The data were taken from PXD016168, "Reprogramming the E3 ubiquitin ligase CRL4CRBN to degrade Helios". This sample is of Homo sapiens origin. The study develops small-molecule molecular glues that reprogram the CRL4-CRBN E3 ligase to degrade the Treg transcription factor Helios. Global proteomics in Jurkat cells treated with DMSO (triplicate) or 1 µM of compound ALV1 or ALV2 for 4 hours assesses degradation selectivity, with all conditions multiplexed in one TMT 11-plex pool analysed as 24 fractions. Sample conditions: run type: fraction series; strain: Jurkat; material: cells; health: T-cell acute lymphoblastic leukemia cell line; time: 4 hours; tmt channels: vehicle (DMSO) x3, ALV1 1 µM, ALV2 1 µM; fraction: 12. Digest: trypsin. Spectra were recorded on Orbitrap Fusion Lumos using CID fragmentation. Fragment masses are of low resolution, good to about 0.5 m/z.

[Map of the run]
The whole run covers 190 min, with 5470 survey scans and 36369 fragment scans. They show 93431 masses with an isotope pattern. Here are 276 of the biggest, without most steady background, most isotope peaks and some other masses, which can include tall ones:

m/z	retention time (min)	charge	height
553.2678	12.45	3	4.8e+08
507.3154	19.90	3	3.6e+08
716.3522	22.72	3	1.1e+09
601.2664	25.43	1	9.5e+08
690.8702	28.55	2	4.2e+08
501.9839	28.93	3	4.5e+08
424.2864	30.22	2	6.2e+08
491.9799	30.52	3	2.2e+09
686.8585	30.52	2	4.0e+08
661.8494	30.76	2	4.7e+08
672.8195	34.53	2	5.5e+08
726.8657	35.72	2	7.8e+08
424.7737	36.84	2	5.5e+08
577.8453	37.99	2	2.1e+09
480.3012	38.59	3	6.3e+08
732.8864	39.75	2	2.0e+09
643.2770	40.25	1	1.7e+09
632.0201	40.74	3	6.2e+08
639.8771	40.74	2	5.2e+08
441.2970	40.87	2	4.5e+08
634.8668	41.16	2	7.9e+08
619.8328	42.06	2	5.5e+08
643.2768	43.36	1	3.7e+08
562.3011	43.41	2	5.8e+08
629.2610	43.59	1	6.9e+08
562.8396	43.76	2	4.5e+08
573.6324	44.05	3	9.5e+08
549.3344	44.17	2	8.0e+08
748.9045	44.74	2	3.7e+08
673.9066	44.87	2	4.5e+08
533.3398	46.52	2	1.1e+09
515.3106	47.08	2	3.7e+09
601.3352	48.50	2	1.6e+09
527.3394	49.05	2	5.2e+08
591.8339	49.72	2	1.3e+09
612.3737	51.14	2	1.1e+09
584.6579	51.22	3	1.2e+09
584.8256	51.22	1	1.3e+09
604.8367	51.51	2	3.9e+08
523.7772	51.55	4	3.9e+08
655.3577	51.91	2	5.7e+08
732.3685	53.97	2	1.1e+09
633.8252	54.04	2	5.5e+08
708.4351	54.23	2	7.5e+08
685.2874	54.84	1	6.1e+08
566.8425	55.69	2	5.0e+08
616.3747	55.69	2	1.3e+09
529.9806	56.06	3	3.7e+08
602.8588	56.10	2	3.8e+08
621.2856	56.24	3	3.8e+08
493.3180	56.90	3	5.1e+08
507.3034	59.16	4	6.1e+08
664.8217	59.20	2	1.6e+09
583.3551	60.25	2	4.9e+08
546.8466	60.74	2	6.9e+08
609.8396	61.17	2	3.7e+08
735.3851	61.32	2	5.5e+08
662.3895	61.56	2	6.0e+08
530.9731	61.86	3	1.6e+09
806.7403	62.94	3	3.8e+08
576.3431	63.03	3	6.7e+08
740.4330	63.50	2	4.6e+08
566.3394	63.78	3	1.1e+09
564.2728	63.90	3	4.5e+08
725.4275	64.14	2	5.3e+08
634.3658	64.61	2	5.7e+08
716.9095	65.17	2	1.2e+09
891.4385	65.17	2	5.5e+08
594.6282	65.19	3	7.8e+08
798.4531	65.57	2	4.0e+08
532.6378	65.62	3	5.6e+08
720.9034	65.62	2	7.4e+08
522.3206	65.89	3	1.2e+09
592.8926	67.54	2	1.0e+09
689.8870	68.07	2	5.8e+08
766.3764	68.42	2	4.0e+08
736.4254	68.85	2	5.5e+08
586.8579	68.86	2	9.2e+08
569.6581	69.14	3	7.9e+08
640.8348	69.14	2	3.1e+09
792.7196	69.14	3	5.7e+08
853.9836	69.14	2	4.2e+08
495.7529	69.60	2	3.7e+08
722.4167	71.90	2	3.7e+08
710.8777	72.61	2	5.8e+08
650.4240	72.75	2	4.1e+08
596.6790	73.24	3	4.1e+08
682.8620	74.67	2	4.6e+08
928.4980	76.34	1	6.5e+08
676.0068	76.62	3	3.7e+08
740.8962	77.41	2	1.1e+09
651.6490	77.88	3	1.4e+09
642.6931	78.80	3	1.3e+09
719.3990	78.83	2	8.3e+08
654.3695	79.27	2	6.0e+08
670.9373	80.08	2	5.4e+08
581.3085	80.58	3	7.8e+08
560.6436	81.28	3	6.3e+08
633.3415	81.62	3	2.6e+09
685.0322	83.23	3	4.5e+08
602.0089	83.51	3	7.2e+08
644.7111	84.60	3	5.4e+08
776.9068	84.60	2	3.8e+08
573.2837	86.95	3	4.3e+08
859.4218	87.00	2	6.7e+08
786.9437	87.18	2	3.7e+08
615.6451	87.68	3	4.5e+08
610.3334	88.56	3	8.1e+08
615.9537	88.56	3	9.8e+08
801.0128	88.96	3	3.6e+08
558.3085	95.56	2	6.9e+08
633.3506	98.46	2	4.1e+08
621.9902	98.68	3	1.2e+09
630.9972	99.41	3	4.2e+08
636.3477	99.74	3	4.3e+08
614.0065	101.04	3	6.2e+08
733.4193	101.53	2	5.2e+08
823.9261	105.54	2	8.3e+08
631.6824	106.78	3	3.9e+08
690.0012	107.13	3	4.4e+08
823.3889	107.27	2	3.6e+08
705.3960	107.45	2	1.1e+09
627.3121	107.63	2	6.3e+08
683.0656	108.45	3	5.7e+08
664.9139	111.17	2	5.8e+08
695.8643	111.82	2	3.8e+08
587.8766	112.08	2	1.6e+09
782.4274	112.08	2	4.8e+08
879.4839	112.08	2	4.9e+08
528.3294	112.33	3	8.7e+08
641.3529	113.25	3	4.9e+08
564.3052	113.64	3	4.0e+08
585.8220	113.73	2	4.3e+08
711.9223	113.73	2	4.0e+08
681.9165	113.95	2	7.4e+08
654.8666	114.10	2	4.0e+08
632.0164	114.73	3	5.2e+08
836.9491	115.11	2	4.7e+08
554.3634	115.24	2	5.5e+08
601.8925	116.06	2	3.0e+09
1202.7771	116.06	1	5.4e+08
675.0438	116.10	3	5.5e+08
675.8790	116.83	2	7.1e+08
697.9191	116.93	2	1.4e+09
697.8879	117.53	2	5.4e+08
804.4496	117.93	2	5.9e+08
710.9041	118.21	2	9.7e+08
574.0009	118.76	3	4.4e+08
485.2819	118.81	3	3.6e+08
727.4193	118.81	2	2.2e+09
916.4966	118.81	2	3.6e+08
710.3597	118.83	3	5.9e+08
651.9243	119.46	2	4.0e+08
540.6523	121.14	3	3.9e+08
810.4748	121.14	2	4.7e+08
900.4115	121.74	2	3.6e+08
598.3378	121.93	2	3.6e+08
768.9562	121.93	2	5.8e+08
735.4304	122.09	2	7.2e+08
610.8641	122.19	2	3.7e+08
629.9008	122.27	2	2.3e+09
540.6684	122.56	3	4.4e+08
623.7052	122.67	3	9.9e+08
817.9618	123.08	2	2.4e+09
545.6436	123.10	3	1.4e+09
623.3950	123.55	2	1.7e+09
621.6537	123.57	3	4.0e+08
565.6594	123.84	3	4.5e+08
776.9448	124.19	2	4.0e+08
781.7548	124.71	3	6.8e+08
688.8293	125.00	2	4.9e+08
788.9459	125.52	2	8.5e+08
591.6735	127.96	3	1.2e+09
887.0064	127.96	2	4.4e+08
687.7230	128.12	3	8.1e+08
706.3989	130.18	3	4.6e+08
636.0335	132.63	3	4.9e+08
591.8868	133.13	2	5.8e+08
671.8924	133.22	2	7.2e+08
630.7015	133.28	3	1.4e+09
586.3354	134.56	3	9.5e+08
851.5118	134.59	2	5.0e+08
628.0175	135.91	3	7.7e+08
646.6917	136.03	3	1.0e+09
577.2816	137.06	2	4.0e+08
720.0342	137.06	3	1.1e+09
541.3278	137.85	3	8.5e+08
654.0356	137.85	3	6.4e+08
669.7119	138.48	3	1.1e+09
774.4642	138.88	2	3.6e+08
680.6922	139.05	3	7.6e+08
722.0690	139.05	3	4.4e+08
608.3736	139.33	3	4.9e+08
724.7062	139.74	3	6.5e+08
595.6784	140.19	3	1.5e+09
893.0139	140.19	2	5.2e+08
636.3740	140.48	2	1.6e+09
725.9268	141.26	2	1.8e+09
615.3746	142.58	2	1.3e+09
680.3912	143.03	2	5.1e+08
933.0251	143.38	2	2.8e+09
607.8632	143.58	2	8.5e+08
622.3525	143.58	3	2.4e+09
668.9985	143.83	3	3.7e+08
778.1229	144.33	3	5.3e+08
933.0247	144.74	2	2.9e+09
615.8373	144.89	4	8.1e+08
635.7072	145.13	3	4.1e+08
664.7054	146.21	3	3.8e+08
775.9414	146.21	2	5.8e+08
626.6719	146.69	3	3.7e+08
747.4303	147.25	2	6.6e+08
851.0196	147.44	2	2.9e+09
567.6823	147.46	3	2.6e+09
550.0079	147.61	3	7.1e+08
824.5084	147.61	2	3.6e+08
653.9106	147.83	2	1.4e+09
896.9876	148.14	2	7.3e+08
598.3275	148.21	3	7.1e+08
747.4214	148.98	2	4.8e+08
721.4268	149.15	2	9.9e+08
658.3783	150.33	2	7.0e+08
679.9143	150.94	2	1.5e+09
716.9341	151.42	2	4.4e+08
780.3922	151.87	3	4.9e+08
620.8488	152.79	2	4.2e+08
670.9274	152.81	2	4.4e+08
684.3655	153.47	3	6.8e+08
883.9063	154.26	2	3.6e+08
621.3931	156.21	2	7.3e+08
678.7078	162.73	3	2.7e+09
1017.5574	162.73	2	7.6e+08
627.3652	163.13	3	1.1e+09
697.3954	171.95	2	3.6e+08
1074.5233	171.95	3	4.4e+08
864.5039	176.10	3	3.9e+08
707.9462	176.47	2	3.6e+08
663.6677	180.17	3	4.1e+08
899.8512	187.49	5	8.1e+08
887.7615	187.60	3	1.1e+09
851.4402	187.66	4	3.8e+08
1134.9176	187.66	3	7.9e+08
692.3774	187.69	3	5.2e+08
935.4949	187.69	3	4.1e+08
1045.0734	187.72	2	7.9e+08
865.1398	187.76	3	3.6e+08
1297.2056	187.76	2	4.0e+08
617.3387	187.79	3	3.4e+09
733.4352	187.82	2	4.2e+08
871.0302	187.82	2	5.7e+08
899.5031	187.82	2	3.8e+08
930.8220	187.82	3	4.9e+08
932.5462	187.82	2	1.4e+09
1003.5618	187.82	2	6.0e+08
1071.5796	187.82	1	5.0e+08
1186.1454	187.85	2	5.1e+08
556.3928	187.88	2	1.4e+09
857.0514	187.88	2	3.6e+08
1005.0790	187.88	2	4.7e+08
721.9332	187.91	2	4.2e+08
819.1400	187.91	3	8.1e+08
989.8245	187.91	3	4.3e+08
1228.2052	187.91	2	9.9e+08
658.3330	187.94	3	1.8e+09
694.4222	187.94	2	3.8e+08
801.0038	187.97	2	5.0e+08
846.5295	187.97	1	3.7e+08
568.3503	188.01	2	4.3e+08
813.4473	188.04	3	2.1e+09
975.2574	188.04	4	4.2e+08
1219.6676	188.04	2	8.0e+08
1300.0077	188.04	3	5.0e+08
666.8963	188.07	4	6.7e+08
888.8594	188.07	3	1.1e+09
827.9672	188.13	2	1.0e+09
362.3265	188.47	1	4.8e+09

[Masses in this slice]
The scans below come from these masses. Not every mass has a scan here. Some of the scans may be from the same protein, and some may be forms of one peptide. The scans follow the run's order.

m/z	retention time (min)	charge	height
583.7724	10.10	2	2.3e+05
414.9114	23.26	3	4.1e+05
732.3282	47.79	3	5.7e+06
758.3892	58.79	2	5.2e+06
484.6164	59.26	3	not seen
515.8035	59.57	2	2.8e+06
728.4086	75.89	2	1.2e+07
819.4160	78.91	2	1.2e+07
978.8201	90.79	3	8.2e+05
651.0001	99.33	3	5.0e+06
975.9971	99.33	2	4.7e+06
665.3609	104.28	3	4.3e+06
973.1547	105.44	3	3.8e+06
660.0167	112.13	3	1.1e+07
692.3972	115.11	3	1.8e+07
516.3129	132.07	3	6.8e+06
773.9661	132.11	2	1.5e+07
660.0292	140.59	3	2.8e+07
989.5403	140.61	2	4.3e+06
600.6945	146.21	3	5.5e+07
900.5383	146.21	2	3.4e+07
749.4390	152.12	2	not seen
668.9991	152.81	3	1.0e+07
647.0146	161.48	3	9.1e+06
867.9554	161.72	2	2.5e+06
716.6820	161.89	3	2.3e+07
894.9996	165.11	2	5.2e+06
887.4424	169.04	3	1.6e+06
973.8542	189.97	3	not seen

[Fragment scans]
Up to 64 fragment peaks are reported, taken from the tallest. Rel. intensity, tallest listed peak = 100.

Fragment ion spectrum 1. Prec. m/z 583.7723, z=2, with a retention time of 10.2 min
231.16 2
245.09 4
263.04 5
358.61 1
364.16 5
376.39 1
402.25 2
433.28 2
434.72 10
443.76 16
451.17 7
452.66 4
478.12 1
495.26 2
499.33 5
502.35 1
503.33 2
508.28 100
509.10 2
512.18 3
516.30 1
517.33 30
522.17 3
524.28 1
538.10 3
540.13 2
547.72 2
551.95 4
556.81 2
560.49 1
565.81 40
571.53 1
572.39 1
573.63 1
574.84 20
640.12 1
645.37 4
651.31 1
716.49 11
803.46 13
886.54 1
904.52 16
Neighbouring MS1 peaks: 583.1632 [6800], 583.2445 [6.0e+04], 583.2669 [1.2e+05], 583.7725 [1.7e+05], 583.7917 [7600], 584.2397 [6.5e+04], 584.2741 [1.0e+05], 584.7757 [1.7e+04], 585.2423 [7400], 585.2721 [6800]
What each peak is:
| m/z | ion |
|---|---|
| 245.09 | y2-18 |
| 263.04 | y2 |
| 364.16 | y3 |
| 451.17 | y4 |
| 499.33 | b3-17 |
| 522.17 | y5 |
| 574.84 | precursor-18^2 |
| 645.37 | b4 |
| 716.49 | b5 |
| 803.46 | b6 |
| 904.52 | b7 |
Ranked matches:
1. (+229.16)-ASQEASTED [secure, 99%]
Protein: Phosphatidylinositol 3,4,5-trisphosphate-dependent Rac exchanger 1 protein (PREX1, Q8TCU6)

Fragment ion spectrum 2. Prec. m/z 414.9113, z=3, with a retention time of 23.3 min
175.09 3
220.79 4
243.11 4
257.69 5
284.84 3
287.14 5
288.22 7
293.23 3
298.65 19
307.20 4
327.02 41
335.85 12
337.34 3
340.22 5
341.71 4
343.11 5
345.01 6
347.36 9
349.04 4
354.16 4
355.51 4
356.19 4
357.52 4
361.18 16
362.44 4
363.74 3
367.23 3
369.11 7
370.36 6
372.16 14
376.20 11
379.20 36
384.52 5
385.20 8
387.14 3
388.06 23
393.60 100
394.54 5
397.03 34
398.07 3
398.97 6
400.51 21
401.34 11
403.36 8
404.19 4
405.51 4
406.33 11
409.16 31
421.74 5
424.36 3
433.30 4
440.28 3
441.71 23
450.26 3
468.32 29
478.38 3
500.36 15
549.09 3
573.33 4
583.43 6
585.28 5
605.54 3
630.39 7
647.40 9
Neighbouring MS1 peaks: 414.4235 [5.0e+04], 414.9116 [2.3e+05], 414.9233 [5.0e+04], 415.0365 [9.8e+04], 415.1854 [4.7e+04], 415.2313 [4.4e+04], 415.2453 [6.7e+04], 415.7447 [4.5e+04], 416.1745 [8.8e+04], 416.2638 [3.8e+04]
What each peak is:
| m/z | ion |
|---|---|
| 175.09 | y1 |
| 288.22 | y2 |
| 298.65 | b3^2 |
| 372.16 | b4^2 |
| 388.06 | y6^2 |
| 401.34 | y3 |
| 409.16 | precursor-18^3 |
| 440.28 | a2 |
| 450.26 | b2-18 |
| 468.32 | b2 |
| 500.36 | y4 |
| 647.40 | y5 |
Ranked matches:
1. (+229.16)-THQM(+15.99)VLLR [secure, 99%]
Protein: Nuclear pore complex protein Nup107 (NUP107, P57740)

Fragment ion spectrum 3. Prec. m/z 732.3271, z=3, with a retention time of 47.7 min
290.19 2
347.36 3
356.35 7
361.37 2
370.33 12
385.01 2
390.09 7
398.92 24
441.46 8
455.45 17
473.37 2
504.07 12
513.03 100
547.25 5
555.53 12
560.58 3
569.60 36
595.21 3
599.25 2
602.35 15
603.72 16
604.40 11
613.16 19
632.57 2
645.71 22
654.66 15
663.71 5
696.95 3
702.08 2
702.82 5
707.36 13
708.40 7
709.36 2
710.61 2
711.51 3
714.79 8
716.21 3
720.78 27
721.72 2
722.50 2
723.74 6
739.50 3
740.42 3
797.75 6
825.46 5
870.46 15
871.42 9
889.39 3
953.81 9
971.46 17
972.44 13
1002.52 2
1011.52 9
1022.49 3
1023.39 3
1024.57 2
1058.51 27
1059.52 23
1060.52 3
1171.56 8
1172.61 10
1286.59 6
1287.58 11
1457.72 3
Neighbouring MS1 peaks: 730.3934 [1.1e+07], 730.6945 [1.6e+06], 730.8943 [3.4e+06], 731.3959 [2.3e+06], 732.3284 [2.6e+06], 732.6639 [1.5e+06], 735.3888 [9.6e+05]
What each peak is:
| m/z | ion |
|---|---|
| 290.19 | y2 |
| 370.33 | b4^2 |
| 398.92 | b5^2 |
| 455.45 | b6^2 |
| 513.03 | b7^2 |
| 547.25 | y4 |
| 569.60 | b8^2 |
| 602.35 | b3 |
| 613.16 | b9^2 |
| 654.66 | b10-18^2 |
| 707.36 | y5 |
| 708.40 | y5 iso1 |
| 739.50 | b4 |
| 870.46 | y6 |
| 871.42 | y6 iso1 |
| 953.81 | b14^2 |
| 971.46 | y7 |
| 972.44 | y7 iso1 |
| 1024.57 | b7 |
| 1058.51 | y8 |
| 1059.52 | y8 iso1 |
| 1171.56 | y9 |
| 1286.59 | y10 |
Ranked matches:
1. (+229.16)-C(+57.02)PDHGLDLSTYC(+57.02)QEDR [secure, 99%]
Protein: Tripartite motif-containing protein 44 (TRIM44, Q96DX7)

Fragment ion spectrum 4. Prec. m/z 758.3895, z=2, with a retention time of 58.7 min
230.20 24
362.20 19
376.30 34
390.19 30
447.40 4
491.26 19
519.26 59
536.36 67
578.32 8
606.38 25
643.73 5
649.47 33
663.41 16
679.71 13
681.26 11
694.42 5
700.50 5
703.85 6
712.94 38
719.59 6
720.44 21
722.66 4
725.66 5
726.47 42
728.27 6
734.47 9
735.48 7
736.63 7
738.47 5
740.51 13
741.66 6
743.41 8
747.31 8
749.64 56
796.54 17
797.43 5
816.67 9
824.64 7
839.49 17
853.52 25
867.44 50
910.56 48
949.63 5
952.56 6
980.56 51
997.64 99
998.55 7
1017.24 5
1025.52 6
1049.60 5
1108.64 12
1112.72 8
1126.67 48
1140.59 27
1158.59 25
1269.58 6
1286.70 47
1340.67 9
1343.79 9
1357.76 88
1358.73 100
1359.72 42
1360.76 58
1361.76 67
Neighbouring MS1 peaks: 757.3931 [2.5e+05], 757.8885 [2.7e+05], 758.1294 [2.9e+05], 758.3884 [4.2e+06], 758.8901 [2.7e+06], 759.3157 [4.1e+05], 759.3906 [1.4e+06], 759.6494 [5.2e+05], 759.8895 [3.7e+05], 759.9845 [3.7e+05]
What each peak is:
| m/z | ion |
|---|---|
| 362.20 | a1 |
| 376.30 | y1 |
| 390.19 | b1 |
| 491.26 | a2 |
| 519.26 | b2 |
| 536.36 | y2 |
| 578.32 | a3 |
| 606.38 | b3 |
| 649.47 | y3 |
| 663.41 | b4 |
| 720.44 | b5 |
| 749.64 | precursor-18^2 |
| 796.54 | y4 |
| 797.43 | y4 iso1 |
| 839.49 | a6 |
| 853.52 | y5 |
| 867.44 | b6 |
| 910.56 | y6 |
| 952.56 | a7 |
| 980.56 | b7 |
| 997.64 | y7 |
| 998.55 | y7 iso1 |
| 1108.64 | y8-18 |
| 1126.67 | y8 |
| 1140.59 | b8 |
Ranked matches:
1. (+229.16)-C(+57.02)ESGGFIC(+57.02)K(+229.16) [secure, 99%]
Protein: Inositol 1,4,5-trisphosphate-gated calcium channel ITPR1 (ITPR1, Q14643)

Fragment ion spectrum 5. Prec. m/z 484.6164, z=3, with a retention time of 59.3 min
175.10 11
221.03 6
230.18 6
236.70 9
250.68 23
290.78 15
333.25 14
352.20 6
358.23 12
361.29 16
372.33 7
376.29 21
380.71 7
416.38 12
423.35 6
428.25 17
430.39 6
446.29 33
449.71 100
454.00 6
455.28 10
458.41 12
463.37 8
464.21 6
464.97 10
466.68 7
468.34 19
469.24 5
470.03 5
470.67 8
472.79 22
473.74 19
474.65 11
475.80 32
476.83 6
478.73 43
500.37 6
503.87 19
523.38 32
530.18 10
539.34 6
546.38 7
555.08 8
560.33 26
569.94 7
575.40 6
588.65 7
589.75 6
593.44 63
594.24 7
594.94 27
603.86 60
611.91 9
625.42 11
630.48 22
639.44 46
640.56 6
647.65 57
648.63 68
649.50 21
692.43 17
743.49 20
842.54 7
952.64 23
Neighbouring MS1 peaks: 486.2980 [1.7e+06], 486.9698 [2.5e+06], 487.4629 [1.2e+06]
What each peak is:
| m/z | ion |
|---|---|
| 175.10 | y1 |
| 250.68 | b2^2 |
| 333.25 | y3 |
| 428.25 | y7^2 or y4-18 |
| 430.39 | b5^2 |
| 446.29 | y4 |
| 478.73 | precursor-18^3 |
| 500.37 | b2 |
| 503.87 | b6^2 |
| 555.08 | y9^2 |
| 560.33 | b7^2 |
| 575.40 | y5-18 |
| 593.44 | y5 |
| 594.24 | y5 iso1 |
| 594.94 | b8-18^2 |
| 603.86 | b8^2 |
| 630.48 | b9-18^2 |
| 639.44 | b9^2 |
| 692.43 | y6 |
| 743.49 | b4-17 |
| 842.54 | b5-17 |
| 952.64 | y8 |
Ranked matches:
1. (+229.16)-NRPYVFLSAR [secure, 99%]
Protein: Cytosolic carboxypeptidase 1 (AGTPBP1, Q9UPW5)

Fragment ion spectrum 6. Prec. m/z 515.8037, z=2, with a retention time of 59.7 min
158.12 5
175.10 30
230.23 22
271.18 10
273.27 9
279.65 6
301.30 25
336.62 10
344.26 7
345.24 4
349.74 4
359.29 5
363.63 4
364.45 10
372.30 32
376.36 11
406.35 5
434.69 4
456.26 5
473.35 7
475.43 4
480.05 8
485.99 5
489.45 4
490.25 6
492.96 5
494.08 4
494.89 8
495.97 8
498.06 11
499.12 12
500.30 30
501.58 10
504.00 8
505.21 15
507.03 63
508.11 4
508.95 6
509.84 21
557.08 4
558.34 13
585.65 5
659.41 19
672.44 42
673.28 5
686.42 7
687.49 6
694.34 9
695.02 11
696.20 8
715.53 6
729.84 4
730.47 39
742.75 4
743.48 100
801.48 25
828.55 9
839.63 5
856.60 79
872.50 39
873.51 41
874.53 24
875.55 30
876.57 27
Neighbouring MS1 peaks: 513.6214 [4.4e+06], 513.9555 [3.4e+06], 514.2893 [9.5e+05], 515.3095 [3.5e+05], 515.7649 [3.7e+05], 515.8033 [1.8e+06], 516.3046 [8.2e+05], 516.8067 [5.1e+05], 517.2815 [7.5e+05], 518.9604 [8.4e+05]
What each peak is:
| m/z | ion |
|---|---|
| 158.12 | y1-17 |
| 175.10 | y1 |
| 273.27 | a1 |
| 301.30 | b1 |
| 344.26 | a2 |
| 359.29 | y3 |
| 372.30 | b2 |
| 456.26 | y4-17 |
| 473.35 | y4 |
| 507.03 | precursor-18^2 |
| 558.34 | b3 |
| 659.41 | y5 |
| 672.44 | b4 |
| 673.28 | b4 iso1 |
| 730.47 | y6 |
| 743.48 | b5 |
| 828.55 | a6 |
| 856.60 | b6 |
Ranked matches:
1. (+229.16)-AAWNALR [secure, 99%]
Protein: Optic atrophy 3 protein (OPA3, Q9H6K4)

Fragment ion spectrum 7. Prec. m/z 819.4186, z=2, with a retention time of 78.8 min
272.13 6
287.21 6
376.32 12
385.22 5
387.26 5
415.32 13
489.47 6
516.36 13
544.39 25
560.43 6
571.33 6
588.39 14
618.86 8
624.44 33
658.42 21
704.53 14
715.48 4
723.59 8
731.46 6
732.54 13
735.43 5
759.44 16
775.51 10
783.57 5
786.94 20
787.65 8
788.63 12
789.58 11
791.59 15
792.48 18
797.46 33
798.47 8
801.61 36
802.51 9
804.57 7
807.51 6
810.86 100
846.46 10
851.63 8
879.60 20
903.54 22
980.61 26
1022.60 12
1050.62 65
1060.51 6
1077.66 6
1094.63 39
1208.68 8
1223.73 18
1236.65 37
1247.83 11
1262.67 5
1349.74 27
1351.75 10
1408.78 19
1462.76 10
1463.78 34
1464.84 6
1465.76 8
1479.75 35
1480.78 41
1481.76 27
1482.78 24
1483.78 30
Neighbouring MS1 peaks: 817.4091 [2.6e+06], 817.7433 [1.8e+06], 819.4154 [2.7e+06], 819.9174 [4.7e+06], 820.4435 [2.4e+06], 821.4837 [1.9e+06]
What each peak is:
| m/z | ion |
|---|---|
| 272.13 | y2-17 |
| 287.21 | b1 |
| 385.22 | y3-17 |
| 387.26 | a2 |
| 415.32 | b2 |
| 516.36 | a3 |
| 544.39 | b3 |
| 571.33 | y4-17 |
| 588.39 | y4 |
| 658.42 | b4 |
| 731.46 | a5 |
| 735.43 | y5 |
| 759.44 | b5 |
| 775.51 | y6-17 |
| 792.48 | y6 |
| 810.86 | precursor-18^2 |
| 846.46 | b6 |
| 879.60 | y7 |
| 903.54 | b7 |
| 980.61 | y8 |
| 1022.60 | a8 |
| 1050.62 | b8 |
| 1077.66 | y9-17 |
| 1094.63 | y9 |
| 1208.68 | a9 |
| 1223.73 | y10 |
| 1236.65 | b9 |
| 1349.74 | b10 |
| 1351.75 | y11 |
| 1463.78 | b11 |
| 1464.84 | b11 iso1 |
Ranked matches:
1. (+229.16)-GQENTSGFWLNR [secure, 99%]
Protein: Mitogen-activated protein kinase kinase kinase 4 (MAP3K4, Q9Y6R4)

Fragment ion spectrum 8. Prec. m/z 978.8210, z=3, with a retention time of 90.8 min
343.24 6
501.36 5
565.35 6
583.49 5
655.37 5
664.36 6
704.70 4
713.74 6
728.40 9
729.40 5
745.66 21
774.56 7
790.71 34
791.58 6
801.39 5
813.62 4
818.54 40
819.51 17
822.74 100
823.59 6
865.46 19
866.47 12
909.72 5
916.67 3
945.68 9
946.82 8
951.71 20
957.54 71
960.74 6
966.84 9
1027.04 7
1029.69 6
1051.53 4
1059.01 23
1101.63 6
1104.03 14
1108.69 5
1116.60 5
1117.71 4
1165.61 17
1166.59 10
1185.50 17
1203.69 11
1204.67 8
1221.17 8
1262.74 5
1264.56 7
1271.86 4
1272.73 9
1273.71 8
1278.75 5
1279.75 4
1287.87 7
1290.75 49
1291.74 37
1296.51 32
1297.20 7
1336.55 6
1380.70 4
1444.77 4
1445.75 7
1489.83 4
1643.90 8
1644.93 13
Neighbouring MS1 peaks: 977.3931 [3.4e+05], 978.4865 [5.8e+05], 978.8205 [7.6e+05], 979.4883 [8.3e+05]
What each peak is:
| m/z | ion |
|---|---|
| 343.24 | b1 |
| 565.35 | y5 |
| 583.49 | y11^2 |
| 655.37 | b4 |
| 728.40 | y6 |
| 729.40 | y6 iso1 |
| 745.66 | y15^2 |
| 813.62 | y17-18^2 |
| 818.54 | b5 |
| 819.51 | b5 iso1 |
| 822.74 | y17^2 |
| 865.46 | y7 |
| 866.47 | y7 iso1 |
| 909.72 | y19^2 |
| 1029.69 | b7 |
| 1051.53 | y9 |
| 1104.03 | b21^2 |
| 1108.69 | y10 |
| 1116.60 | b8 |
| 1117.71 | b8 iso1 |
| 1165.61 | y11 |
| 1166.59 | y11 iso1 |
| 1185.50 | b22^2 |
| 1203.69 | b9 |
| 1204.67 | b9 iso1 |
| 1272.73 | b10-18 |
| 1278.75 | y12 |
| 1279.75 | y12 iso1 |
| 1290.75 | b10 |
| 1291.74 | b10 iso1 |
| 1296.51 | y26^2 |
| 1444.77 | b12 |
| 1489.83 | y15 |
| 1643.90 | y17 |
Ranked matches:
1. (+229.16)-LPNTYPNSSSPGPGGLGGSVHYATM(+15.99)AR as its M+1 isotope [probable, 90%]
2. (+229.16)-LPNTYPN(+0.98)SSSPGPGGLGGSVHYATM(+15.99)AR [outside chance, 5%]
Protein: Dedicator of cytokinesis protein 7 (DOCK7, Q96N67)

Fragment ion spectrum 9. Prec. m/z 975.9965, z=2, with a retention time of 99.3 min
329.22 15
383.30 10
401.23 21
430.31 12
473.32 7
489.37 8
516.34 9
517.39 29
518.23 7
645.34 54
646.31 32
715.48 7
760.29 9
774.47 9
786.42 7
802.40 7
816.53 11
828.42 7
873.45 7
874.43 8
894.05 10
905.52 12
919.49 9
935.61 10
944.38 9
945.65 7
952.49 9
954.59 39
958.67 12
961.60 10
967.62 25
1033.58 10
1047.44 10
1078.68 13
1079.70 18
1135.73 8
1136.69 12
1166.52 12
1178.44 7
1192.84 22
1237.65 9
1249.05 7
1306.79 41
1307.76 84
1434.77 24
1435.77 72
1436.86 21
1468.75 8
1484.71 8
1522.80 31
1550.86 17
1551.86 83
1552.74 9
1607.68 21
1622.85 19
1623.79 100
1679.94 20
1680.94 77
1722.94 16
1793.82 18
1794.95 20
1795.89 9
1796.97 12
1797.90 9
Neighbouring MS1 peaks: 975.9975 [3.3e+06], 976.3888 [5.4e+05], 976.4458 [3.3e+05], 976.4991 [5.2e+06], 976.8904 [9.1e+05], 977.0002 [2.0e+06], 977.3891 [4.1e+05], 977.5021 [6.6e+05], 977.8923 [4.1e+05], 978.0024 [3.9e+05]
What each peak is:
| m/z | ion |
|---|---|
| 329.22 | b1 |
| 383.30 | y3-18 |
| 401.23 | y3 |
| 430.31 | b2 |
| 489.37 | a3 |
| 516.34 | y4 |
| 517.39 | b3 |
| 518.23 | b3 iso1 |
| 645.34 | y5 |
| 715.48 | b5 |
| 760.29 | y6 |
| 816.53 | b6 |
| 873.45 | y7 |
| 961.60 | b7-18 |
| 1078.68 | b8 |
| 1135.73 | y9 |
| 1306.79 | b10 |
| 1434.77 | y12 |
| 1435.77 | b11 |
| 1436.86 | b11 iso1 |
| 1550.86 | b12 |
| 1622.85 | y14 |
| 1679.94 | b13 |
Ranked matches:
1. (+229.16)-VTSPTTYVLDEDEPR [secure, 99%]
Protein: Cytosolic carboxypeptidase 1 (AGTPBP1, Q9UPW5)

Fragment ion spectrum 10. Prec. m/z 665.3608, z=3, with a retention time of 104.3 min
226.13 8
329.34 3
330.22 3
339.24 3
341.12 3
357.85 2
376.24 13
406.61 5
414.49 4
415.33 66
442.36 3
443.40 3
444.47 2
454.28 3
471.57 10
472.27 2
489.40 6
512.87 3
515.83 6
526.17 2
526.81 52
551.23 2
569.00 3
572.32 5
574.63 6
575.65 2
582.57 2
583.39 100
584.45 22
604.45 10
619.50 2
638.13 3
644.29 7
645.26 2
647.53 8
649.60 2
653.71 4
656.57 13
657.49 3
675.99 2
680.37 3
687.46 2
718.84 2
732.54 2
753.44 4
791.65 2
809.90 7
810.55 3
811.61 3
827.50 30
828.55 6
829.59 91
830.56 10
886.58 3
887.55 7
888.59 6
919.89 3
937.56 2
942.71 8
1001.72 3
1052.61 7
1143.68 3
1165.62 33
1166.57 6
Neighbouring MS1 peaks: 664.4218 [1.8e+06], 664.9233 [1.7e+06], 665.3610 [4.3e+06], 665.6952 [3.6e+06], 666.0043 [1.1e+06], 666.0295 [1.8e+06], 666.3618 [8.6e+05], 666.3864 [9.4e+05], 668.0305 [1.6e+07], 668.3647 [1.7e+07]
What each peak is:
| m/z | ion |
|---|---|
| 376.24 | y1 |
| 415.33 | y5^2 |
| 471.57 | y6^2 or y2-18 |
| 489.40 | y2 |
| 526.81 | b7^2 |
| 583.39 | b8^2 |
| 604.45 | y3 |
| 680.37 | b4 |
| 732.54 | y4 |
| 753.44 | b11^2 |
| 827.50 | b5 |
| 828.55 | b5 iso1 |
| 829.59 | y5 |
| 830.56 | y5 iso1 |
| 942.71 | y6 |
| 1052.61 | b7 |
| 1165.62 | b8 |
| 1166.57 | b8 iso1 |
Ranked matches:
1. (+229.16)-YSAEM(+15.99)PQLPQDLK(+229.16) [secure, 99%]
Protein: DNA polymerase alpha catalytic subunit (POLA1, P09884)

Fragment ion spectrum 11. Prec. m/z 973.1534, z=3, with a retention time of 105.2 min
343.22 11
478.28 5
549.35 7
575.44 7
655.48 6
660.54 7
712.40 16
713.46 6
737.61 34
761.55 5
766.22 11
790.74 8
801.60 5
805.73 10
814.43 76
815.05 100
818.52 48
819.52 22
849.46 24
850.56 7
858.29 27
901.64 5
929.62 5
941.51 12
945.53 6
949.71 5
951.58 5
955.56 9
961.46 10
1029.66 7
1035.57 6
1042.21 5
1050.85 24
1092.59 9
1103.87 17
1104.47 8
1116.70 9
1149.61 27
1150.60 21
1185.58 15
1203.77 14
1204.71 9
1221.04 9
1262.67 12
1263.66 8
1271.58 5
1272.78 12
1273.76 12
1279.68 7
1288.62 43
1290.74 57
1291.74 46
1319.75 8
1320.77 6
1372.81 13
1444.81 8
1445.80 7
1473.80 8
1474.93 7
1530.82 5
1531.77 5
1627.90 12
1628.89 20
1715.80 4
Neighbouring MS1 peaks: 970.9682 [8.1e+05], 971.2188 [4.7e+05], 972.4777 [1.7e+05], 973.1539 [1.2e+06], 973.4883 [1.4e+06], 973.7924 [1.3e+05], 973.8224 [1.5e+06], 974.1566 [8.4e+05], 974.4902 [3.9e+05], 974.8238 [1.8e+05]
What each peak is:
| m/z | ion |
|---|---|
| 343.22 | b1 |
| 478.28 | y4 |
| 549.35 | y5 |
| 575.44 | y11^2 |
| 655.48 | b4 |
| 660.54 | y13^2 |
| 712.40 | y6 |
| 713.46 | y6 iso1 |
| 737.61 | y15^2 |
| 766.22 | y16^2 |
| 801.60 | b5-17 |
| 814.43 | y17^2 |
| 818.52 | b5 |
| 819.52 | b5 iso1 |
| 849.46 | y7 |
| 850.56 | y7 iso1 |
| 858.29 | y18^2 |
| 901.64 | y19^2 |
| 1029.66 | b7 |
| 1035.57 | y9 |
| 1050.85 | y22^2 |
| 1092.59 | y10 |
| 1103.87 | b21^2 |
| 1116.70 | b8 |
| 1149.61 | y11 |
| 1150.60 | y11 iso1 |
| 1185.58 | b9-18 or b22^2 |
| 1203.77 | b9 |
| 1204.71 | b9 iso1 |
| 1221.04 | b23^2 |
| 1262.67 | y12 |
| 1263.66 | y12 iso1 |
| 1272.78 | b10-18 |
| 1273.76 | b10-18 iso1 |
| 1290.74 | b10 |
| 1291.74 | b10 iso1 |
| 1319.75 | y13 |
| 1320.77 | y13 iso1 |
| 1444.81 | b12 |
| 1445.80 | b12 iso1 |
| 1473.80 | y15 |
| 1474.93 | y15 iso1 |
| 1530.82 | y16 |
| 1531.77 | y16 iso1 |
| 1627.90 | y17 |
Ranked matches:
1. (+229.16)-LPNTYPNSSSPGPGGLGGSVHYATMAR [secure, 99%]
Protein: Dedicator of cytokinesis protein 7 (DOCK7, Q96N67)

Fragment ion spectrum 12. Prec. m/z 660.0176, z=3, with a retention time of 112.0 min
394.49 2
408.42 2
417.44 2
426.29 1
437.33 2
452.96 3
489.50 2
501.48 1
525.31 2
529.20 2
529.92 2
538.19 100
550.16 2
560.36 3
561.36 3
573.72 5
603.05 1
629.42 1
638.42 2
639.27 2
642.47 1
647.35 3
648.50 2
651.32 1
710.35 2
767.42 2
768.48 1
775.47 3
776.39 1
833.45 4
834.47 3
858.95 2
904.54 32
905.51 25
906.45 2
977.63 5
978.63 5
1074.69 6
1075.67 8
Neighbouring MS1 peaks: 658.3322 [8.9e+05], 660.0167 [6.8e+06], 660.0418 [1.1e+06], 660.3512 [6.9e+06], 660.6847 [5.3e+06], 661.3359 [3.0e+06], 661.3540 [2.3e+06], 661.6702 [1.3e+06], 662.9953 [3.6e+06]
What each peak is:
| m/z | ion |
|---|---|
| 525.31 | y4 |
| 538.19 | y9^2 |
| 560.36 | b3 |
| 638.42 | y5 |
| 647.35 | b4 |
| 833.45 | b5 |
| 834.47 | b5 iso1 |
| 904.54 | b6 |
| 977.63 | y8 |
| 1074.69 | y9 |
Ranked matches:
1. (+229.16)-NTDSWAPPLEIVNHR [secure, 99%]
Protein: Ribonuclease 3 (DROSHA, Q9NRR4)

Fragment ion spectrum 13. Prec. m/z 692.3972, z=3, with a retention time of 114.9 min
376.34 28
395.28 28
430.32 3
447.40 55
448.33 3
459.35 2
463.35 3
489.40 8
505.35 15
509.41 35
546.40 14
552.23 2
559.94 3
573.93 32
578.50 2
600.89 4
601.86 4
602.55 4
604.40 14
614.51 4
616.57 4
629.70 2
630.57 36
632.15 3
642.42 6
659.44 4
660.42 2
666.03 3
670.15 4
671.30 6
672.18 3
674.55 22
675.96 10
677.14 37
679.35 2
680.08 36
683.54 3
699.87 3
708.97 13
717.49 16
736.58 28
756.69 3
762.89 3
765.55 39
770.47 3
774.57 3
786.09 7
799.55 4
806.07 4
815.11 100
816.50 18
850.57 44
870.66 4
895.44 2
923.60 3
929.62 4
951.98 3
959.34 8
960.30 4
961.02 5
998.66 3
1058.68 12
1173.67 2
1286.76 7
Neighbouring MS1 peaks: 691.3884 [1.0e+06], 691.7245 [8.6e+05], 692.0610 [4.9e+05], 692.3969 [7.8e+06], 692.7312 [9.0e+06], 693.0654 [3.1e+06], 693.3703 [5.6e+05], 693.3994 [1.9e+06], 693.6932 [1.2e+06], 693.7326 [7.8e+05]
What each peak is:
| m/z | ion |
|---|---|
| 395.28 | b3^2 |
| 430.32 | y4-18 |
| 505.35 | y5 |
| 509.41 | b5^2 |
| 573.93 | b6^2 |
| 604.40 | y6 |
| 630.57 | b7^2 |
| 674.55 | b2 |
| 680.08 | b8^2 |
| 717.49 | y7 |
| 736.58 | b9^2 |
| 786.09 | b10^2 |
| 799.55 | y8-17 |
| 816.50 | y8 |
| 929.62 | y9 |
| 1058.68 | y10 |
| 1173.67 | y11 |
| 1286.76 | y12 |
Ranked matches:
1. (+229.16)-K(+229.16)SDIDEIVLVGGS(+27.99)TR [uncertain, 45%]
2. (+229.16)-K(+229.16)SDIDEIVLVGGST(+27.99)R [uncertain, 40%]
3. other [outside chance, 15%]
Protein: Endoplasmic reticulum chaperone BiP (HSPA5, P11021)

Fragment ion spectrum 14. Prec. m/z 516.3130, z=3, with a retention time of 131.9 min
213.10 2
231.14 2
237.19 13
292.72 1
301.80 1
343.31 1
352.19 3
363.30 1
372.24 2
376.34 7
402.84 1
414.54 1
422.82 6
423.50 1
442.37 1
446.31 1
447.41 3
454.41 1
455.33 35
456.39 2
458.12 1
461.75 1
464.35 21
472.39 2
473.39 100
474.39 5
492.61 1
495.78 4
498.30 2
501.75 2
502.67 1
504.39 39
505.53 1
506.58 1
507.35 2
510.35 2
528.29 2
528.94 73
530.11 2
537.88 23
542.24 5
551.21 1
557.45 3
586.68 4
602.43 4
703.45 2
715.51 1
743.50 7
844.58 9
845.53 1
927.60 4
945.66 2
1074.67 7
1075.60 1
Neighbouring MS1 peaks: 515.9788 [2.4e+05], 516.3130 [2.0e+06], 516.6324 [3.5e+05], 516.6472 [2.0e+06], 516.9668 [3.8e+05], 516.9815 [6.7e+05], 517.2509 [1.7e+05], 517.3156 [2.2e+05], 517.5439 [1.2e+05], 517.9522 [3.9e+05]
What each peak is:
| m/z | ion |
|---|---|
| 237.19 | y2^2 |
| 352.19 | y4^2 |
| 372.24 | b4^2 |
| 376.34 | y1 |
| 422.82 | b5^2 |
| 455.33 | y2-18 |
| 464.35 | b6-18^2 |
| 473.39 | y2 |
| 474.39 | y2 iso1 |
| 495.78 | y6^2 |
| 510.35 | precursor-18^3 |
| 528.94 | b7-18^2 |
| 557.45 | b3 |
| 586.68 | b8^2 |
| 602.43 | y3 |
| 703.45 | y4 |
| 743.50 | b4 |
| 844.58 | b5 |
| 845.53 | b5 iso1 |
| 927.60 | b6-18 |
| 945.66 | b6 |
| 1074.67 | b7 |
| 1075.60 | b7 iso1 |
Ranked matches:
1. (+229.16)-IITWTTEPK(+229.16) [secure, 99%]
Protein: CLIP-associating protein 1 (CLASP1, Q7Z460)

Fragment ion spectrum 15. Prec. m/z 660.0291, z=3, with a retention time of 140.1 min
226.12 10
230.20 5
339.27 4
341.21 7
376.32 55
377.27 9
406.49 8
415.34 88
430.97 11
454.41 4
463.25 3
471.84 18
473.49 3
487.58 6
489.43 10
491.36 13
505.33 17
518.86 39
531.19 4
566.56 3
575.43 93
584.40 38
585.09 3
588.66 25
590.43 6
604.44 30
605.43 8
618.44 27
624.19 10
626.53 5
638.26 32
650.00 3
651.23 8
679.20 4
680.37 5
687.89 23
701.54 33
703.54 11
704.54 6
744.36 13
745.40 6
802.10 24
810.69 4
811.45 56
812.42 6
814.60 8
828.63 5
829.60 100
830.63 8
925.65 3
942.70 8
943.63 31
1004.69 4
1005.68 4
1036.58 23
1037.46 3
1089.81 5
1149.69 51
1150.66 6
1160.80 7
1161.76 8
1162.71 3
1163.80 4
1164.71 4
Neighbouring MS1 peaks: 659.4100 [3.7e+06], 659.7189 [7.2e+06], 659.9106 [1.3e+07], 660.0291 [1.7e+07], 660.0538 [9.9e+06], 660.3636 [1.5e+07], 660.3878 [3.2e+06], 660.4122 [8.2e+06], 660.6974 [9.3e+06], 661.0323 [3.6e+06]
Relative to scan 10, the neutral mass is about 16.00 Da lighter. Shared peaks include scan 10's b4, y1, y2, y3, y5, y5^2 and y6. Shifted by that mass, divided by the ion's charge: scan 10's b5 to 811.45, b7 to 1036.58, b7^2 to 518.86, b8 to 1149.69, b8^2 to 575.43.
What each peak is:
| m/z | ion |
|---|---|
| 376.32 | y1 |
| 377.27 | y1 iso1 |
| 406.49 | b5^2 or y5-18^2 |
| 415.34 | y5^2 |
| 471.84 | y6^2 |
| 489.43 | y2 |
| 518.86 | b7^2 |
| 575.43 | b8^2 |
| 584.40 | y8^2 |
| 604.44 | y3 |
| 605.43 | y3 iso1 |
| 624.19 | b9^2 |
| 650.00 | y9^2 |
| 680.37 | b4 |
| 687.89 | b10^2 |
| 802.10 | b12^2 |
| 811.45 | b5 |
| 812.42 | b5 iso1 |
| 829.60 | y5 |
| 830.63 | y5 iso1 |
| 925.65 | y6-17 |
| 942.70 | y6 |
| 1036.58 | b7 |
| 1037.46 | b7 iso1 |
| 1149.69 | b8 |
| 1150.66 | b8 iso1 |
Ranked matches:
1. (+229.16)-YSAEMPQLPQDLK(+229.16) [secure, 99%]
Protein: DNA polymerase alpha catalytic subunit (POLA1, P09884)

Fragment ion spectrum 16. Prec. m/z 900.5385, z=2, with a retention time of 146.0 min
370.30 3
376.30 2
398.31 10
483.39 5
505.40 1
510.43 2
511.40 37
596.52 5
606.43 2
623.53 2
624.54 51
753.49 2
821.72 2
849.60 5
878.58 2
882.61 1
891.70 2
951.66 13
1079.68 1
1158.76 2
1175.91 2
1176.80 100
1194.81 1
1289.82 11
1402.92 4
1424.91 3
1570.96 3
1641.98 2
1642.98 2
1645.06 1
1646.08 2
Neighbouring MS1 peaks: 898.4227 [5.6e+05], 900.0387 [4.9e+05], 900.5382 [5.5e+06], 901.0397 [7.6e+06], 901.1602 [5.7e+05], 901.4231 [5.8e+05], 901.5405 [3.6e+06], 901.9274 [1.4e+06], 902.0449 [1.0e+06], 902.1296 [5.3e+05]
What each peak is:
| m/z | ion |
|---|---|
| 370.30 | a2 |
| 376.30 | y1 |
| 398.31 | b2 |
| 483.39 | a3 |
| 505.40 | y2 |
| 511.40 | b3 |
| 596.52 | a4 |
| 624.54 | b4 |
| 753.49 | y4 |
| 849.60 | b6 |
| 951.66 | y6 |
| 1079.68 | y7 |
| 1158.76 | y8-18 |
| 1176.80 | y8 |
| 1194.81 | b9 |
| 1289.82 | y9 |
| 1402.92 | y10 |
| 1424.91 | b11 |
Ranked matches:
1. (+229.16)-PALIPQPTFTEK(+229.16) [secure, 99%]
Protein: Nuclear pore complex protein Nup107 (NUP107, P57740)

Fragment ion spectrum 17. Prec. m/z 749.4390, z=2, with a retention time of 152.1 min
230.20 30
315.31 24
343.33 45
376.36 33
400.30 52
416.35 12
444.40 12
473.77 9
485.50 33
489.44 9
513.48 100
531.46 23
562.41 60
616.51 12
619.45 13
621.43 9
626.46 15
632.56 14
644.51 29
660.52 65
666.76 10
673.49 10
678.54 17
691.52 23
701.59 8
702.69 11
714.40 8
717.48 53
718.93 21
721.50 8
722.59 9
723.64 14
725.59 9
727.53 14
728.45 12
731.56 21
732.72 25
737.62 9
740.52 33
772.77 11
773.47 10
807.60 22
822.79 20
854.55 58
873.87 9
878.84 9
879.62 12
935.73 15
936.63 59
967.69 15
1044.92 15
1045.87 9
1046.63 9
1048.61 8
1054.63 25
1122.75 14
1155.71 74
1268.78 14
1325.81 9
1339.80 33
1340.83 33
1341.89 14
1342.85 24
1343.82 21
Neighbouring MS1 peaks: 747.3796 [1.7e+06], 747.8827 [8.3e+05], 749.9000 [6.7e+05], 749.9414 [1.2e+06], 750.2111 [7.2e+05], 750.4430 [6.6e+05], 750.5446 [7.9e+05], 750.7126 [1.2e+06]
What each peak is:
| m/z | ion |
|---|---|
| 315.31 | a1 |
| 343.33 | b1 |
| 376.36 | y1 |
| 416.35 | a2 |
| 444.40 | b2 |
| 513.48 | b3-18 |
| 531.46 | b3 |
| 562.41 | y2 |
| 616.51 | a4 |
| 626.46 | b4-18 |
| 644.51 | b4 |
| 673.49 | y3-18 |
| 691.52 | y3 |
| 740.52 | precursor-18^2 |
| 807.60 | b5 |
| 854.55 | y4 |
| 936.63 | b6 |
| 967.69 | y5 |
| 1054.63 | y6 |
| 1122.75 | b7 |
| 1155.71 | y7 |
Ranked matches:
1. (+229.16)-ITSIYEWK(+229.16) [secure, 99%]
Protein: Protein CutA (CUTA, O60888)

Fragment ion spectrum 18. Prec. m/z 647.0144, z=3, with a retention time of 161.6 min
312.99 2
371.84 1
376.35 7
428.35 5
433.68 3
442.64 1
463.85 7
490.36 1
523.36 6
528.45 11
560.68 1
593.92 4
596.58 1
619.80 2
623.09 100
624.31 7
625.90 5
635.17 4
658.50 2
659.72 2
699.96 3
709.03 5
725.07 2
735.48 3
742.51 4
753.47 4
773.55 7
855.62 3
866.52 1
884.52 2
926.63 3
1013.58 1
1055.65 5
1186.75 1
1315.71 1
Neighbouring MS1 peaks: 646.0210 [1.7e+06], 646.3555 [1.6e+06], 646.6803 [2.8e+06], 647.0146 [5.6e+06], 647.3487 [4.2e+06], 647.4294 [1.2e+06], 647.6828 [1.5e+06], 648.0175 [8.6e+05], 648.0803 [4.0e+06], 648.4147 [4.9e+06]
What each peak is:
| m/z | ion |
|---|---|
| 376.35 | y1 |
| 428.35 | b7^2 |
| 463.85 | b8^2 |
| 523.36 | y2 |
| 528.45 | b9^2 |
| 593.92 | b10^2 |
| 625.90 | y9-18^2 |
| 635.17 | y9^2 |
| 699.96 | b12-18^2 |
| 709.03 | b12^2 |
| 735.48 | y4-18 |
| 742.51 | b6 |
| 753.47 | y4 |
| 773.55 | b13-18^2 |
| 855.62 | b7 |
| 884.52 | y5 |
| 926.63 | b8 |
| 1013.58 | y6 |
| 1055.65 | b9 |
| 1186.75 | b10 |
| 1315.71 | b11 |
Ranked matches:
1. (+229.16)-AELAGALAEMETM(+15.99)K(+229.16) [secure, 99%]
Protein: Rab GTPase-binding effector protein 2 (RABEP2, Q9H5N1)

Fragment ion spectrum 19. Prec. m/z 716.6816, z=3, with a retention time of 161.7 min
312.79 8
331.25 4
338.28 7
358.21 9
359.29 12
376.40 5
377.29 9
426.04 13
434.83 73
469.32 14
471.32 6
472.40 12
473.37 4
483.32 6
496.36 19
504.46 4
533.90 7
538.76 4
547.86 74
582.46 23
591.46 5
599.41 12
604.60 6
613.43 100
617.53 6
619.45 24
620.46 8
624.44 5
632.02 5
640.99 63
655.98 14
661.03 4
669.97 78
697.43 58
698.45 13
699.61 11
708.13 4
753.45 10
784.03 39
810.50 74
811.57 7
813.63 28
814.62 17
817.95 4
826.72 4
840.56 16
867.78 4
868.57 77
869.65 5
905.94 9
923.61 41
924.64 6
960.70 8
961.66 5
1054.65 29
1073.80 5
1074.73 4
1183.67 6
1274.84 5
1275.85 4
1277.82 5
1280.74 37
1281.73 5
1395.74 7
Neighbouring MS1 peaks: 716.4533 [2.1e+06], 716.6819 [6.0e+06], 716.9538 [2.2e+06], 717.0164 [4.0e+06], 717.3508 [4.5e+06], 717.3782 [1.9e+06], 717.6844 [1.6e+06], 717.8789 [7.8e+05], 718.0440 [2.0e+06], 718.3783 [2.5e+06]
What each peak is:
| m/z | ion |
|---|---|
| 312.79 | b3^2 |
| 331.25 | a1 |
| 338.28 | y2 |
| 359.29 | b1 |
| 377.29 | b4^2 |
| 434.83 | b5^2 |
| 469.32 | y3 |
| 483.32 | b6^2 |
| 496.36 | b2 |
| 547.86 | b7^2 |
| 582.46 | y4 |
| 613.43 | b8^2 |
| 624.44 | b3 |
| 632.02 | y10-18^2 |
| 640.99 | y10^2 |
| 661.03 | b9-18^2 |
| 669.97 | b9^2 |
| 697.43 | y5 |
| 753.45 | b4 |
| 784.03 | b11^2 |
| 810.50 | y6 |
| 811.57 | y6 iso1 |
| 817.95 | y13-18^2 |
| 840.56 | b12^2 |
| 868.57 | b5 |
| 869.65 | b5 iso1 |
| 905.94 | b13^2 |
| 923.61 | y7 |
| 924.64 | y7 iso1 |
| 1054.65 | y8 |
| 1183.67 | y9 |
| 1280.74 | y10 |
| 1281.73 | y10 iso1 |
| 1395.74 | y11 |
Ranked matches:
1. (+229.16)-EHQEDPEMLIDLMYR [secure, 99%]
Protein: Dedicator of cytokinesis protein 7 (DOCK7, Q96N67) (or a close relative)

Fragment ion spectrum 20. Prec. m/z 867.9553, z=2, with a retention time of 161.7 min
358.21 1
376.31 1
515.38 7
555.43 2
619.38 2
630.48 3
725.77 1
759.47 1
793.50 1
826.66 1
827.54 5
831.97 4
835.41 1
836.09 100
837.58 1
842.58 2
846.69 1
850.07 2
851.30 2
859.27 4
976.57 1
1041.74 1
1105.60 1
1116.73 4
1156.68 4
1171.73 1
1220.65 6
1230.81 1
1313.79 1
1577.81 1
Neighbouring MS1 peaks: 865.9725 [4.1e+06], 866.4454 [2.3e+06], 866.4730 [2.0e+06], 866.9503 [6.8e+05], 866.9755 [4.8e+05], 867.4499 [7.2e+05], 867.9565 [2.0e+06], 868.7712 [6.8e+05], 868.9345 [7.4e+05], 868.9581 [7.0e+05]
What each peak is:
| m/z | ion |
|---|---|
| 515.38 | y4 |
| 619.38 | b3 |
| 630.48 | y5 |
| 859.27 | precursor-18^2 |
| 976.57 | b6 |
| 1105.60 | b7 |
| 1116.73 | y9 |
| 1220.65 | b8 |
Ranked matches:
1. (+229.16)-QM(+15.99)NPFIEDILNR [secure, 99%]
Protein: Exportin-T (XPOT, O43592)

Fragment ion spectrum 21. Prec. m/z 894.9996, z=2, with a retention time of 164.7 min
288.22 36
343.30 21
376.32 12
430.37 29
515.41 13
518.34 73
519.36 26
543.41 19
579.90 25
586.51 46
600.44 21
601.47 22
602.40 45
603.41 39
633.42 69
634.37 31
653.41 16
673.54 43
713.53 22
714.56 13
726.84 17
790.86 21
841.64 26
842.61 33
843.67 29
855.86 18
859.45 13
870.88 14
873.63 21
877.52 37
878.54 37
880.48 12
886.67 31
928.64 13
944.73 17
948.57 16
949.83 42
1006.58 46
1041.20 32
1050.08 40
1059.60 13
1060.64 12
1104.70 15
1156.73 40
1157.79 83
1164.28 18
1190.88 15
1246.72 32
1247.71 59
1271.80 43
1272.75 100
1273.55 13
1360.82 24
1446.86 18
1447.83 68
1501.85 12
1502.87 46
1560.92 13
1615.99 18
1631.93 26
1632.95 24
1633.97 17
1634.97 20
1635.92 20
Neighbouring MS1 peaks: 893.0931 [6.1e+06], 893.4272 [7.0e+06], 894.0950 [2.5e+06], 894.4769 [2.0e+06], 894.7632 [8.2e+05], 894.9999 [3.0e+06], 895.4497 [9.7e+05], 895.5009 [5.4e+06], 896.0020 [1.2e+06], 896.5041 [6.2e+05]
What each peak is:
| m/z | ion |
|---|---|
| 288.22 | y2 |
| 343.30 | b1 |
| 430.37 | b2 |
| 515.41 | a3 |
| 518.34 | y4 |
| 519.36 | y4 iso1 |
| 543.41 | b3 |
| 600.44 | b4 |
| 633.42 | y5 |
| 634.37 | y5 iso1 |
| 713.53 | b5 |
| 714.56 | b5 iso1 |
| 841.64 | b6 |
| 928.64 | b7 |
| 948.57 | y8 |
| 1059.60 | y9-17 |
| 1156.73 | b9 |
| 1246.72 | y11 |
| 1271.80 | b10 |
| 1446.86 | y13 |
| 1501.85 | b12 |
Ranked matches:
1. (+229.16)-LSIGLQSLDDTELR [secure, 99%]
Protein: Radical S-adenosyl methionine domain-containing protein 1, mitochondrial (RSAD1, Q9HA92)

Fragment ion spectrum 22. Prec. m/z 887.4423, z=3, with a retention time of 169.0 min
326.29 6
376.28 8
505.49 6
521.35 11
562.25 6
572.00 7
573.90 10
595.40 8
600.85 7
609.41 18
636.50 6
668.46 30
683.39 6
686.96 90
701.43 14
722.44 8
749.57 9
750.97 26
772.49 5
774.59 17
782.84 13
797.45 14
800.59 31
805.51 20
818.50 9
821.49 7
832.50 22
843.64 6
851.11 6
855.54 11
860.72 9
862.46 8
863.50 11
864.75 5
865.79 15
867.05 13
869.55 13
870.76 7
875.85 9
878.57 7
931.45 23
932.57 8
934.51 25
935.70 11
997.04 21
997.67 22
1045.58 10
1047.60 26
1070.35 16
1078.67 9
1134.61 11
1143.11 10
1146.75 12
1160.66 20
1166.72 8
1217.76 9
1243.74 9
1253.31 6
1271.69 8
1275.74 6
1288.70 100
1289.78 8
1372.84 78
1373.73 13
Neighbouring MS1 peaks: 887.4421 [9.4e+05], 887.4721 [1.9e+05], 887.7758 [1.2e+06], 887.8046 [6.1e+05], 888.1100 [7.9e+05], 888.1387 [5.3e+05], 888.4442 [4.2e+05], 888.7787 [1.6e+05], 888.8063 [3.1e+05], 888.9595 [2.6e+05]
What each peak is:
| m/z | ion |
|---|---|
| 376.28 | y3-17 |
| 521.35 | y4 |
| 573.90 | y9^2 |
| 609.41 | b10^2 |
| 668.46 | y5 |
| 683.39 | b5-18 |
| 686.96 | y11^2 |
| 701.43 | b5 |
| 722.44 | y12^2 |
| 750.97 | y13^2 |
| 800.59 | b6 |
| 805.51 | y6 |
| 865.79 | y15^2 |
| 934.51 | y7 |
| 935.70 | y7 iso1 |
| 997.04 | b17^2 |
| 1045.58 | b8 |
| 1047.60 | y8 |
| 1134.61 | b19^2 |
| 1146.75 | y9 |
| 1160.66 | b9 |
| 1166.72 | y21^2 |
| 1217.76 | b10 |
| 1243.74 | b21^2 |
| 1271.69 | b11-17 |
| 1275.74 | y10 |
| 1288.70 | b11 |
| 1289.78 | b11 iso1 |
| 1372.84 | y11 |
| 1373.73 | y11 iso1 |
Ranked matches:
1. (+229.16)-VNGSNVMNDGAPEVLEHFQAFR [secure, 99%]
Protein: Phosphatidylinositol 3,4,5-trisphosphate-dependent Rac exchanger 1 protein (PREX1, Q8TCU6)

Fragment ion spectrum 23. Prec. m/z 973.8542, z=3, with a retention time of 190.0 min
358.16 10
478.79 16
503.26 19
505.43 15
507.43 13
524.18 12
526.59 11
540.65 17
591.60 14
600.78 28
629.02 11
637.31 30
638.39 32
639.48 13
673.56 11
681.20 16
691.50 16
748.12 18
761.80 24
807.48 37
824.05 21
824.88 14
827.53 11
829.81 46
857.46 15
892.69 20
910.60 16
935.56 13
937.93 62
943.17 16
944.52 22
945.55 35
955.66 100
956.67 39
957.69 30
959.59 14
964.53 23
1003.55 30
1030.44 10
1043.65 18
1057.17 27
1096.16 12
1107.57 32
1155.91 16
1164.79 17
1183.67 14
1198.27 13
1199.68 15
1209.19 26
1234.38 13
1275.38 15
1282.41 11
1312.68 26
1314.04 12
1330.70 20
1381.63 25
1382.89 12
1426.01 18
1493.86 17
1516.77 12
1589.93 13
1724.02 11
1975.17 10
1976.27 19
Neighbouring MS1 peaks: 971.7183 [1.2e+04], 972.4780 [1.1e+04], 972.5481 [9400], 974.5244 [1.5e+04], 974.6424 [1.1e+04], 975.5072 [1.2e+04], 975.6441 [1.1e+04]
What each peak is: no ion series assigned
Ranked matches: unidentified

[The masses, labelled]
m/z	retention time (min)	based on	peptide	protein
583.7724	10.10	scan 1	(+229.16)-ASQEASTED	PREX1
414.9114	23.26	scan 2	(+229.16)-THQM(+15.99)VLLR	NUP107
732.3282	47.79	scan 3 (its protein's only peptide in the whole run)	(+229.16)-C(+57.02)PDHGLDLSTYC(+57.02)QEDR	TRIM44 (rests on one peptide)
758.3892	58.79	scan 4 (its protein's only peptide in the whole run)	(+229.16)-C(+57.02)ESGGFIC(+57.02)K(+229.16)	ITPR1 (rests on one peptide)
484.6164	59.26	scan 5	(+229.16)-NRPYVFLSAR	AGTPBP1
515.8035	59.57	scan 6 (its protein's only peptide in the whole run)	(+229.16)-AAWNALR	OPA3 (rests on one peptide)
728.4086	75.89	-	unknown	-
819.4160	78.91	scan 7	(+229.16)-GQENTSGFWLNR	MAP3K4
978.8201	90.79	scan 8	(+229.16)-LPNTYPNSSSPGPGGLGGSVHYATM(+15.99)AR as its M+1 isotope	DOCK7
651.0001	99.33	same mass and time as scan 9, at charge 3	(+229.16)-VTSPTTYVLDEDEPR	AGTPBP1
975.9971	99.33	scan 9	(+229.16)-VTSPTTYVLDEDEPR	AGTPBP1
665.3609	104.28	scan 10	(+229.16)-YSAEM(+15.99)PQLPQDLK(+229.16)	POLA1
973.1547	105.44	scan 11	(+229.16)-LPNTYPNSSSPGPGGLGGSVHYATMAR	DOCK7
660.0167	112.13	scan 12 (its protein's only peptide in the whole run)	(+229.16)-NTDSWAPPLEIVNHR	DROSHA (rests on one peptide)
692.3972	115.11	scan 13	(+229.16)-K(+229.16)SDIDEIVLVGGS(+27.99)TR (site uncertain)	HSPA5
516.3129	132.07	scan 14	(+229.16)-IITWTTEPK(+229.16)	CLASP1
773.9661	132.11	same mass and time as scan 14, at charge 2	(+229.16)-IITWTTEPK(+229.16)	CLASP1
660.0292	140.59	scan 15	(+229.16)-YSAEMPQLPQDLK(+229.16)	POLA1
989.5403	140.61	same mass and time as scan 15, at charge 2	(+229.16)-YSAEMPQLPQDLK(+229.16)	POLA1
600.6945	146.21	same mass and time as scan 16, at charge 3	(+229.16)-PALIPQPTFTEK(+229.16)	NUP107
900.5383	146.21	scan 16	(+229.16)-PALIPQPTFTEK(+229.16)	NUP107
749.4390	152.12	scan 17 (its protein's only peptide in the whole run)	(+229.16)-ITSIYEWK(+229.16)	CUTA (rests on one peptide)
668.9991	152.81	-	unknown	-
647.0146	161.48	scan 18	(+229.16)-AELAGALAEMETM(+15.99)K(+229.16)	RABEP2
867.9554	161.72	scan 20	(+229.16)-QM(+15.99)NPFIEDILNR	XPOT
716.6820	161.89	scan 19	(+229.16)-EHQEDPEMLIDLMYR	DOCK7 (or a close relative)
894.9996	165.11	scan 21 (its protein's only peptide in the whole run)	(+229.16)-LSIGLQSLDDTELR	RSAD1 (rests on one peptide)
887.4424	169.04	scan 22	(+229.16)-VNGSNVMNDGAPEVLEHFQAFR	PREX1
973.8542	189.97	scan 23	unknown	-

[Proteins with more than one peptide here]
- Scans 1 and 22: 2 peptides of Phosphatidylinositol 3,4,5-trisphosphate-dependent Rac exchanger 1 protein (PREX1, Q8TCU6). These scans cover residues 754-775 and 800-808 of its 1659 residues.
- Scans 2 and 16: 2 peptides of Nuclear pore complex protein Nup107 (NUP107, P57740). These scans cover residues 774-785 and 843-850 of its 925 residues.
- Scans 5 and 9: 2 peptides of Cytosolic carboxypeptidase 1 (AGTPBP1, Q9UPW5). These scans cover residues 909-918 and 1166-1180 of its 1226 residues.
- Scans 8, 11 and 19: 2 peptides of Dedicator of cytokinesis protein 7 (DOCK7, Q96N67). These scans cover residues 855-881 and 1661-1675 of its 2140 residues. 1 of the peptides could also come from a close relative.